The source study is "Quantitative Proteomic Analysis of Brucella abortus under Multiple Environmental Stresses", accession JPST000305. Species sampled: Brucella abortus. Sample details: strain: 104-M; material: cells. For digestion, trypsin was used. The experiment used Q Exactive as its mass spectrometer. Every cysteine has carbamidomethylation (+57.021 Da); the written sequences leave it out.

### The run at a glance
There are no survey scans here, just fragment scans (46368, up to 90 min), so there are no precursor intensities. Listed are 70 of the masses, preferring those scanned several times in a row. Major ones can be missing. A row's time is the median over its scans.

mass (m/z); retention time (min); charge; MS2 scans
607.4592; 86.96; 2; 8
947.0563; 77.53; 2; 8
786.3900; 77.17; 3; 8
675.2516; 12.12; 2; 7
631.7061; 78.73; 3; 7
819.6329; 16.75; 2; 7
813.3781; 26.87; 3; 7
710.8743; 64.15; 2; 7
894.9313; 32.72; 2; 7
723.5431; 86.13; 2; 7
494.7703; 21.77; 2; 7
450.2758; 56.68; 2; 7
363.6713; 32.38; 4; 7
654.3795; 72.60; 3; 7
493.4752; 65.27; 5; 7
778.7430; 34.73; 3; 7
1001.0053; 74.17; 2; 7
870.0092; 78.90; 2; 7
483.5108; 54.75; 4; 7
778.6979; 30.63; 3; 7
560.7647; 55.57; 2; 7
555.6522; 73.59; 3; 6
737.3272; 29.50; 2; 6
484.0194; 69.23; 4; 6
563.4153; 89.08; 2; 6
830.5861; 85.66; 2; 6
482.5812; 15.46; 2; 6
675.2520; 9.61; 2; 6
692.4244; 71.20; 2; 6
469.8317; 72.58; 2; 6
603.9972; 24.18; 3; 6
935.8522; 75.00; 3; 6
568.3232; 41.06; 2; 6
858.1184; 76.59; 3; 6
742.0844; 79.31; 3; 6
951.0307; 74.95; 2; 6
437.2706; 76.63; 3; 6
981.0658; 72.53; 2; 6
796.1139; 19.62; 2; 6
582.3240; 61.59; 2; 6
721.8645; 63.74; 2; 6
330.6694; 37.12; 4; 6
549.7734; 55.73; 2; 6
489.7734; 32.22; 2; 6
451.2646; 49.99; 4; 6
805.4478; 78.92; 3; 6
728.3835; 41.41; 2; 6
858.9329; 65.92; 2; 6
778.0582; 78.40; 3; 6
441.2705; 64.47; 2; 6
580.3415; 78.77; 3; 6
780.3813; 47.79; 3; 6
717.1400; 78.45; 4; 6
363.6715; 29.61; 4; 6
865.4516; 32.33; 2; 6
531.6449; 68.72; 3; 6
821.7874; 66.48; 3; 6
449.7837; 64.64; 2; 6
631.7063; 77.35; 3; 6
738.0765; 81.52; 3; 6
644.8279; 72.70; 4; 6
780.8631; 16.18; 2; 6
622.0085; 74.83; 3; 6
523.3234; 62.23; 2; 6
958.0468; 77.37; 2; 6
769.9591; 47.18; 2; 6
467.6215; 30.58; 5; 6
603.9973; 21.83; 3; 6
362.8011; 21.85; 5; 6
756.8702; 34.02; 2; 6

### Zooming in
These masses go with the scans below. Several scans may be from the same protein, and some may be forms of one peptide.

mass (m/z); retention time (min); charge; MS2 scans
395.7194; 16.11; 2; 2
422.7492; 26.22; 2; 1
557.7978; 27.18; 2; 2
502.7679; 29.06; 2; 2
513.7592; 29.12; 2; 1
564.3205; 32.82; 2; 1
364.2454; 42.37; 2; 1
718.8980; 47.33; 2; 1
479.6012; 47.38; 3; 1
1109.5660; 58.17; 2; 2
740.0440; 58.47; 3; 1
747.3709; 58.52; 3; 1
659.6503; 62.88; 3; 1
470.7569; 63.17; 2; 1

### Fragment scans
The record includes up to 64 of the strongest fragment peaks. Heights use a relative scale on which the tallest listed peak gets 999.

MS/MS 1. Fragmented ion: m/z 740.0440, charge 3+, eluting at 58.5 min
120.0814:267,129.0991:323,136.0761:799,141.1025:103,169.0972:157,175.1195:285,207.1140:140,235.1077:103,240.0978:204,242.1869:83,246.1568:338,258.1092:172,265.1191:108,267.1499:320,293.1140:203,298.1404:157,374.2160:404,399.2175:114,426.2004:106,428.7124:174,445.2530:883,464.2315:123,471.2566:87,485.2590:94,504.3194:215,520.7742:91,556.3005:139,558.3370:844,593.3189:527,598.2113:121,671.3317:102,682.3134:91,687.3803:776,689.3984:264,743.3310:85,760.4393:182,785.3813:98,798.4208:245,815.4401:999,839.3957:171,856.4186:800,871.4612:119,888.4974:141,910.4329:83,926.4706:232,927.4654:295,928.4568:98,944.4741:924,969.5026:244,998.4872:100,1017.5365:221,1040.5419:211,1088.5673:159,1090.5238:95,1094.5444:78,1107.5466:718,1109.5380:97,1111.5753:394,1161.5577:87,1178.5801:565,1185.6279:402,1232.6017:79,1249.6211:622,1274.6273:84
Best match: LKQDADNAIAAYEQELAQAR
Chance of being right: 0.99
Close rivals: none close
Ions assigned: 136.0761 imm(Y); 175.1195 y1; 207.1140 int(AY-CO); 235.1077 int(AY); 240.0978 int(EQ-H2O); 242.1869 b2; 246.1568 y2; 258.1092 int(EQ); 265.1191 int(YE-CO); 293.1140 int(YE); 374.2160 y3; 399.2175 y7-H2O++; 428.7124 b8++; 445.2530 y4; 464.2315 y8-NH3++; 485.2590 b9++; 520.7742 b10++; 558.3370 y5; 671.3317 b6; 687.3803 y6; 785.3813 b7; 815.4401 y7; 839.3957 b8-NH3; 856.4186 b8; 926.4706 y8-H2O; 944.4741 y8; 969.5026 b9; 1040.5419 b10; 1090.5238 y9-NH3; 1094.5444 b11-NH3; 1107.5466 y9; 1111.5753 b11; 1161.5577 y10-NH3; 1178.5801 y10; 1232.6017 y11-NH3; 1249.6211 y11

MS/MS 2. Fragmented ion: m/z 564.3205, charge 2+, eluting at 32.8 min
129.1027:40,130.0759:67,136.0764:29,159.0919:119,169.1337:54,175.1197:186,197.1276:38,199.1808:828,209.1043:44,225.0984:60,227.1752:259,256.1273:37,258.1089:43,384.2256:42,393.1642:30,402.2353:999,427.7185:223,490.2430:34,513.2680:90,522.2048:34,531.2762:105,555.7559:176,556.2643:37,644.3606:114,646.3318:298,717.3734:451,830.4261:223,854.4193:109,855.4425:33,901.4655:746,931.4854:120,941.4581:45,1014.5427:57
Best match: IIAGEIEPGTK
Chance of being right: 0.99
Close rivals: none close
Ions assigned: 129.1027 y1-H2O; 199.1808 a2; 227.1752 b2; 256.1273 int(PGT); 258.1089 int(AGE); 384.2256 y4-H2O; 402.2353 y4; 513.2680 y5-H2O; 531.2762 y5; 644.3606 y6; 830.4261 y8; 901.4655 y9; 1014.5427 y10

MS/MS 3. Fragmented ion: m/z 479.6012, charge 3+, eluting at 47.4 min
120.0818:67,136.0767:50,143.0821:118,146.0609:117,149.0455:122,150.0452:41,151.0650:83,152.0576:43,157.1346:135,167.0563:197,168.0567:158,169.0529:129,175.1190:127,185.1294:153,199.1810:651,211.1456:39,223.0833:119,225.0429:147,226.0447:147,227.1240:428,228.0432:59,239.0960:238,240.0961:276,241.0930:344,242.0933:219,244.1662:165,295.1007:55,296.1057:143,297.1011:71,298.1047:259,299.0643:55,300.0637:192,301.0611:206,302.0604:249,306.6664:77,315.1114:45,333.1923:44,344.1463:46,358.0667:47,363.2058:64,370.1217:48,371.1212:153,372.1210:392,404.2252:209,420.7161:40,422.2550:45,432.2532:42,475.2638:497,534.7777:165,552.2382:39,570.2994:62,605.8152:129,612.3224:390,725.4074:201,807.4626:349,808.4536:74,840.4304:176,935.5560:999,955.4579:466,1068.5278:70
Best match: LLAAIDDLHAASAR
Chance of being right: 0.99
Close rivals: none close
Ions assigned: 175.1190 y1; 199.1810 a2; 306.6664 y6++; 333.1923 y3; 344.1463 int(IDD); 363.2058 y7++; 404.2252 y4; 420.7161 y8++; 475.2638 y5; 534.7777 y10++; 570.2994 y11++; 605.8152 y12++; 612.3224 y6; 725.4074 y7; 807.4626 b8-H2O; 840.4304 y8; 955.4579 y9; 1068.5278 y10

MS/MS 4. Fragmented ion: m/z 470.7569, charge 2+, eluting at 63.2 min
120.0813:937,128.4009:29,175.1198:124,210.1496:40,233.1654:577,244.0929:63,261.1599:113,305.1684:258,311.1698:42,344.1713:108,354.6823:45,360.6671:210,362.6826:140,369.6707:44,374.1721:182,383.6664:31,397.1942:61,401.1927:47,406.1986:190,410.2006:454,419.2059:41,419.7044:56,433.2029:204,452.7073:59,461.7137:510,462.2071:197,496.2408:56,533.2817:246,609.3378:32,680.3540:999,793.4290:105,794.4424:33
Best match: FLFATWR
Chance of being right: 0.98
Close rivals: none close
Ions assigned: 120.0813 imm(F); 175.1198 y1; 233.1654 a2; 261.1599 b2; 344.1713 y2-NH3; 533.2817 y4; 680.3540 y5; 793.4290 y6

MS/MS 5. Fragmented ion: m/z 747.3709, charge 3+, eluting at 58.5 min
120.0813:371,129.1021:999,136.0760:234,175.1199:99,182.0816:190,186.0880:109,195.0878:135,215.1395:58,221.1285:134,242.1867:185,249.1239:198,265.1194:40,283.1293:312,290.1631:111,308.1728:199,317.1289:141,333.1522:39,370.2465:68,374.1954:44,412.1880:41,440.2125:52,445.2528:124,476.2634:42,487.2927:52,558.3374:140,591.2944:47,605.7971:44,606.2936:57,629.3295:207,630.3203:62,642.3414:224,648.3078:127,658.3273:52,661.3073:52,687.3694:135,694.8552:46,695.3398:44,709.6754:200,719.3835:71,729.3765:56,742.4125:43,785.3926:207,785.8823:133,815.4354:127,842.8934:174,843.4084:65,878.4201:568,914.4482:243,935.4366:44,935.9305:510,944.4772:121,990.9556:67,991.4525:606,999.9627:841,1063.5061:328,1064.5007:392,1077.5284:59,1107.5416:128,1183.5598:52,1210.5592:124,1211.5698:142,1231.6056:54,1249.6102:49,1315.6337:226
Against scan 1, the neutral mass is about 21.98 Da heavier. Recurring here: that scan's y1, y4, y5, y6, y7, y8, y9 and y11.
Best match: LKQDADNAIAAYEQELAQAR + a sodium ion in place of a proton (+21.982 Da) (site open)
Chance of being right: 0.90
Close rivals: none close
Ions assigned: 136.0760 imm(Y); 175.1199 y1; 242.1867 b2; 370.2465 b3; 445.2528 y4; 558.3374 y5; 687.3694 y6; 709.6754 y19+++; 815.4354 y7; 842.8934 y15++; 878.4201 y16++; 935.9305 y17++; 944.4772 y8; 990.9556 y18-H2O++; 991.4525 y18-NH3++; 999.9627 y18++; 1107.5416 y9; 1231.6056 y11-H2O; 1249.6102 y11

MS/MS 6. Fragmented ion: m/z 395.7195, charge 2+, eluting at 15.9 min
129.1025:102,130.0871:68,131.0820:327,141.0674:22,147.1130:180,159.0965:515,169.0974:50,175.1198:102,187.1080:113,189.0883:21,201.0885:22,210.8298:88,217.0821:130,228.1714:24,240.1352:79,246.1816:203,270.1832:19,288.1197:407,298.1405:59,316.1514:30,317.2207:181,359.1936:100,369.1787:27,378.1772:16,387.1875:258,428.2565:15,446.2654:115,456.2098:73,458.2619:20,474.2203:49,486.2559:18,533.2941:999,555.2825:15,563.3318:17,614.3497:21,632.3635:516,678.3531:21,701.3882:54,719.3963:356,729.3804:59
Best match: ASVSEAVK
Chance of being right: 0.99
Close rivals: none close
Ions assigned: 129.1025 y1-H2O; 130.0871 y1-NH3; 131.0820 a2; 141.0674 b2-H2O; 147.1130 y1; 169.0974 int(SV-H2O); 187.1080 int(SV); 189.0883 int(SE-CO); 201.0885 int(EA); 217.0821 int(SE); 228.1714 y2-H2O; 240.1352 b3-H2O; 246.1816 y2; 288.1197 int(SEA); 298.1405 int(VSE-H2O); 316.1514 int(VSE); 317.2207 y3; 387.1875 int(VSEA); 446.2654 y4; 456.2098 b5-H2O; 474.2203 b5; 533.2941 y5; 614.3497 y6-H2O; 632.3635 y6; 701.3882 y7-H2O; 719.3963 y7

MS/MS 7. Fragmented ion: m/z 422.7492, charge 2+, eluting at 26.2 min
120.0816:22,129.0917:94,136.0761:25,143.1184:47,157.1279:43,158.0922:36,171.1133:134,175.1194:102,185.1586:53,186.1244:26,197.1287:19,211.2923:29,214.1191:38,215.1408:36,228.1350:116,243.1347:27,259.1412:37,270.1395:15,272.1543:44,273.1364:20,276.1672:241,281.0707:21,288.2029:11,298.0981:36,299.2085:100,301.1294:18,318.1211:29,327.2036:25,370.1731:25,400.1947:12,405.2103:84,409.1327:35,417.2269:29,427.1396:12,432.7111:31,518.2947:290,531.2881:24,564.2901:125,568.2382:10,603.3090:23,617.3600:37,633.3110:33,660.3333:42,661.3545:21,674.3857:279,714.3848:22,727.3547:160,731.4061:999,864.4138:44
Best match: IGGVIETR
Chance of being right: 0.99
Close rivals: none close
Ions assigned: 143.1184 a2; 158.0922 y1-NH3; 171.1133 b2; 175.1194 y1; 214.1191 int(GGV); 215.1408 int(IE-CO); 228.1350 b3; 243.1347 int(IE); 259.1412 y2-NH3; 276.1672 y2; 299.2085 a4; 327.2036 b4; 405.2103 y3; 518.2947 y4; 617.3600 y5; 674.3857 y6; 714.3848 y7-NH3; 731.4061 y7

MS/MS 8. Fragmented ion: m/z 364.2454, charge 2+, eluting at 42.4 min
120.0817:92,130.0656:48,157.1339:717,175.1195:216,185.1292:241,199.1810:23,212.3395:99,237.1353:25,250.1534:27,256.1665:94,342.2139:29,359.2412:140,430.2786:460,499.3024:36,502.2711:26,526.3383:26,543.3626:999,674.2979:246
Best match: AILAALR
Chance of being right: 0.98
Close rivals: none close
Ions assigned: 157.1339 a2; 175.1195 y1; 185.1292 b2; 256.1665 int(LAA); 342.2139 y3-NH3; 359.2412 y3; 430.2786 y4; 526.3383 y5-NH3; 543.3626 y5

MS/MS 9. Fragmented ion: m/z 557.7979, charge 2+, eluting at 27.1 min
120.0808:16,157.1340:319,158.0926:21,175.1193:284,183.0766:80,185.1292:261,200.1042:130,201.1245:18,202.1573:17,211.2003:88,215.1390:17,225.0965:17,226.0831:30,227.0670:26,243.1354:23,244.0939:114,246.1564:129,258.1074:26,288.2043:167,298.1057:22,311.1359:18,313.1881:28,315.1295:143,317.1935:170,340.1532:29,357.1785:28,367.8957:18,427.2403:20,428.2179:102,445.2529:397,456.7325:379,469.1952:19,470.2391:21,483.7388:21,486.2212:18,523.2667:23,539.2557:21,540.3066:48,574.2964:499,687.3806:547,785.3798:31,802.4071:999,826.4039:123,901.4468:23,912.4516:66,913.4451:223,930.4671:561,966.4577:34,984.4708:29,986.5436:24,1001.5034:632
Best match: IAQDLEQAAR
Chance of being right: 0.99
Close rivals: none close
Ions assigned: 157.1340 a2; 158.0926 y1-NH3; 175.1193 y1; 185.1292 b2; 200.1042 int(AQ); 215.1390 int(LE-CO); 243.1354 int(LE); 244.0939 int(QD); 246.1564 y2; 258.1074 int(EQ); 313.1881 b3; 315.1295 int(AQD); 317.1935 y3; 357.1785 int(QDL); 427.2403 y4-H2O; 428.2179 b4; 445.2529 y4; 456.7325 y8-H2O++; 486.2212 int(QDLE); 574.2964 y5; 687.3806 y6; 785.3798 y7-NH3; 802.4071 y7; 912.4516 y8-H2O; 913.4451 y8-NH3; 930.4671 y8; 984.4708 y9-NH3; 1001.5034 y9

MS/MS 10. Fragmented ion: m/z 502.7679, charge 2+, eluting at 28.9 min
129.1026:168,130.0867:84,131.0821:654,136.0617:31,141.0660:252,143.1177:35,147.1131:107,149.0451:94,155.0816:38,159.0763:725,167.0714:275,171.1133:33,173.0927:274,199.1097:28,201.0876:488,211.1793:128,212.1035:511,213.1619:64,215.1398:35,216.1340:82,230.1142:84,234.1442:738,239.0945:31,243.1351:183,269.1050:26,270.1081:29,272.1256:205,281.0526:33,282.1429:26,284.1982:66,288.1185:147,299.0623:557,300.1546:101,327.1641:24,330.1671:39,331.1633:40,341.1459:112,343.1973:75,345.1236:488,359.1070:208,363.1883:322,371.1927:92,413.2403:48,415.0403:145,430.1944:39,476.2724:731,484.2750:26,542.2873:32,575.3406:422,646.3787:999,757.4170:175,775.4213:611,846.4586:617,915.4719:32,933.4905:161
Best match: ASAEAVLESK
Chance of being right: 0.99
Close rivals: none close
Ions assigned: 129.1026 y1-H2O; 130.0867 y1-NH3; 131.0821 a2; 141.0660 b2-H2O; 143.1177 int(AV-CO); 147.1131 y1; 159.0763 b2; 171.1133 int(AV); 173.0927 int(AE-CO); 201.0876 int(AE); 212.1035 b3-H2O; 213.1619 int(VL); 215.1398 int(LE-CO); 216.1340 y2-H2O; 230.1142 b3; 234.1442 y2; 243.1351 int(LE); 270.1081 int(SAE-H2O); 272.1256 int(AEA); 282.1429 int(EAV-H2O); 284.1982 int(AVL); 288.1185 int(SAE); 300.1546 int(EAV); 330.1671 int(LES); 341.1459 b4-H2O; 363.1883 y3; 371.1927 int(AEAV); 413.2403 int(EAVL); 430.1944 b5; 476.2724 y4; 575.3406 y5; 646.3787 y6; 757.4170 y7-H2O; 775.4213 y7; 846.4586 y8; 915.4719 y9-H2O; 933.4905 y9

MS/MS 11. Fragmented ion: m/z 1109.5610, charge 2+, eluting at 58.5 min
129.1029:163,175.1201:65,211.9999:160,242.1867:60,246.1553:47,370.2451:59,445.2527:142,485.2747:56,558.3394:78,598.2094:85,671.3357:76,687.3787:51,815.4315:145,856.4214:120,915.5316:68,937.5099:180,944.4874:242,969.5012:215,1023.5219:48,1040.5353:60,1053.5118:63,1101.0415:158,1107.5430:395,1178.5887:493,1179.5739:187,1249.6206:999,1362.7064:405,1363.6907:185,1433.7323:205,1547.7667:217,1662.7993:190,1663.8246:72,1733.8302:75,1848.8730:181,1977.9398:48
Same neutral mass as scan 1, in a different charge state and at about the same time. Shared peaks include that scan's y4, y5, y6, y7, y8, y9, y10 and y11.
Best match: LKQDADNAIAAYEQELAQAR
Chance of being right: 0.99
Close rivals: none close
Ions assigned: 175.1201 y1; 242.1867 b2; 246.1553 y2; 370.2451 b3; 445.2527 y4; 485.2747 b4; 558.3394 y5; 671.3357 b6; 687.3787 y6; 815.4315 y7; 856.4214 b8; 944.4874 y8; 969.5012 b9; 1023.5219 b10-NH3; 1040.5353 b10; 1101.0415 precursor-NH3++; 1107.5430 y9; 1178.5887 y10; 1249.6206 y11; 1362.7064 y12; 1433.7323 y13; 1547.7667 y14; 1662.7993 y15; 1733.8302 y16; 1848.8730 y17

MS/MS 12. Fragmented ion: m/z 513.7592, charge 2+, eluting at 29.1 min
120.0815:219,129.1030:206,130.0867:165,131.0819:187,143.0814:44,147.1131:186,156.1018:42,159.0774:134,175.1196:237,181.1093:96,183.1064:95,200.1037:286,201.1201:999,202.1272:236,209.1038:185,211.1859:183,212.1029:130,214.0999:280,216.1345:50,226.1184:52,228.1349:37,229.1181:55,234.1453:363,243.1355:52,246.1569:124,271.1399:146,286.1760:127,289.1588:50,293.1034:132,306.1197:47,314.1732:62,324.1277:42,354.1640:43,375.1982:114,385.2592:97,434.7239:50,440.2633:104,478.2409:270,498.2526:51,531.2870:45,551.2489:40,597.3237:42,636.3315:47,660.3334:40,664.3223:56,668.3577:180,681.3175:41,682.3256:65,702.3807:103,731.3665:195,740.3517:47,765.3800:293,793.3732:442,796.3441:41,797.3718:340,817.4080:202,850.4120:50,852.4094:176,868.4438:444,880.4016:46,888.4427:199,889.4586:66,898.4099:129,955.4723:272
Compared with scan 10, this peptide measures about 21.98 Da heavier. The peaks in common include that scan's b2, y1 and y2. Shifted by that mass: scan 10's y4 to 498.2526, y5 to 597.3237, y6 to 668.3577, y8 to 868.4438, y9 to 955.4723.
Best match: ASAEAVLESK with a sodium ion in place of a proton (+21.982 Da) (unlocalised)
Chance of being right: 0.90
Close rivals: none close
Ions assigned: 129.1030 y1-H2O; 130.0867 y1-NH3; 131.0819 a2; 147.1131 y1; 159.0774 b2; 212.1029 b3-H2O; 216.1345 y2-H2O; 234.1453 y2; 434.7239 y8++; 478.2409 y9++; 498.2526 y4; 597.3237 y5; 668.3577 y6; 765.3800 a8; 793.3732 b8; 852.4094 a9; 868.4438 y8; 880.4016 b9; 955.4723 y9

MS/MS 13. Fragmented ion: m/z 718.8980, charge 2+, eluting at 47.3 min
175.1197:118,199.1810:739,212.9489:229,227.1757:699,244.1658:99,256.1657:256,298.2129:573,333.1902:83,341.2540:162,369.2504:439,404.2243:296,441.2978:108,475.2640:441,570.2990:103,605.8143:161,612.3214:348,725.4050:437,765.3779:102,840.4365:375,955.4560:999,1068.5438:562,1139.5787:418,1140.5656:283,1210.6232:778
The same neutral mass as scan 3, in a different charge state and at about the same time. Recurring here: that scan's y5, y6, y7, y8, y9, y10, y11++ and y12++.
Best match: LLAAIDDLHAASAR
Chance of being right: 0.99
Close rivals: none close
Ions assigned: 175.1197 y1; 199.1810 a2; 227.1757 b2; 256.1657 int(LAA); 298.2129 b3; 333.1902 y3; 341.2540 a4; 369.2504 b4; 404.2243 y4; 475.2640 y5; 570.2990 y11++; 605.8143 y12++; 612.3214 y6; 725.4050 y7; 840.4365 y8; 955.4560 y9; 1068.5438 y10; 1139.5787 y11; 1210.6232 y12

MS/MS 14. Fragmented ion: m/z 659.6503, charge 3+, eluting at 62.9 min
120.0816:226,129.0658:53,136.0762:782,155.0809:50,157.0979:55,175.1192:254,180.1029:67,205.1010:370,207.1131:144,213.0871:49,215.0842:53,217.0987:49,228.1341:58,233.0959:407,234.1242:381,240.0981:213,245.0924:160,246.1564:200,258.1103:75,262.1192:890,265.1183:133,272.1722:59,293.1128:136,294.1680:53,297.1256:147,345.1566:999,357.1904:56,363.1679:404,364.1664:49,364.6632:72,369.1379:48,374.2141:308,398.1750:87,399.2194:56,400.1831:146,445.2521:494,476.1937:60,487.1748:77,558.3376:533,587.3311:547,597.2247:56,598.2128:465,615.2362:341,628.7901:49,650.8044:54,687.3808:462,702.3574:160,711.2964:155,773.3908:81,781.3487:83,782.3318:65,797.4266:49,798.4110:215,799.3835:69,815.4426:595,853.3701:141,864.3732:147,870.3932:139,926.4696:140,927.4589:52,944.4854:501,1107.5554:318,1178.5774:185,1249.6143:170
Compared with scan 11, the neutral mass is about 241.18 Da lighter. The peaks in common include that scan's y4, y5, y6, y7, y8, y9, y10 and y11. Moved by the same mass: scan 11's b8 to 615.2362 (b6 here).
Best match: QDADNAIAAYEQELAQAR
Chance of being right: 0.99
Close rivals: none close
Ions assigned: 136.0762 imm(Y); 175.1192 y1; 240.0981 int(EQ-H2O); 246.1564 y2; 258.1103 int(EQ); 265.1183 int(YE-CO); 293.1128 int(YE); 357.1904 y3-NH3; 374.2141 y3; 399.2194 y7-H2O++; 445.2521 y4; 558.3376 y5; 597.2247 b6-H2O; 598.2128 b6-NH3; 615.2362 b6; 687.3808 y6; 711.2964 b7-NH3; 781.3487 b8-H2O; 782.3318 b8-NH3; 797.4266 y7-H2O; 798.4110 y7-NH3; 815.4426 y7; 853.3701 b9-NH3; 870.3932 b9; 926.4696 y8-H2O; 927.4589 y8-NH3; 944.4854 y8; 1107.5554 y9; 1178.5774 y10; 1249.6143 y11

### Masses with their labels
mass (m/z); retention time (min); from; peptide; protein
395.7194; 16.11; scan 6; ASVSEAVK; atpF
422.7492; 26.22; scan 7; IGGVIETR; atpF
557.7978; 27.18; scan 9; IAQDLEQAAR; atpF
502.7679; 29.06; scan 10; ASAEAVLESK; atpF
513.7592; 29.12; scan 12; ASAEAVLESK plus a sodium ion in place of a proton (+21.982 Da), site not determined; atpF
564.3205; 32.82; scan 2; IIAGEIEPGTK; Transcriptional regulator, GntR family (Q57BG2)
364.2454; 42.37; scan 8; AILAALR; Transcriptional regulator, GntR family (Q57BG2)
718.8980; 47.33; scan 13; LLAAIDDLHAASAR; Transcriptional regulator, GntR family (Q57BG2)
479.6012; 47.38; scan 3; LLAAIDDLHAASAR; Transcriptional regulator, GntR family (Q57BG2)
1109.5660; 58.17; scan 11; LKQDADNAIAAYEQELAQAR; atpF
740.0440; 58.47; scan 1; LKQDADNAIAAYEQELAQAR; atpF
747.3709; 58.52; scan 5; LKQDADNAIAAYEQELAQAR plus a sodium ion in place of a proton (+21.982 Da), site not determined; atpF
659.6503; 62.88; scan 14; QDADNAIAAYEQELAQAR; atpF
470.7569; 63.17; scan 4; FLFATWR; Transcriptional regulator, GntR family (Q57BG2)

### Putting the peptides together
- Scans 1, 5, 6, 7, 9, 10, 11, 12 and 14: 6 peptides of ATP synthase subunit b (atpF, Q57EX8). These scans cover residues 80-87, 91-120, 143-152 and 194-201 of its 208 residues.
- Scans 2, 3, 4, 8 and 13: 4 peptides of Transcriptional regulator, GntR family (BruAb1_1703, Q57BG2). These scans cover residues 29-39, 153-173 and 186-192 of its 230 residues.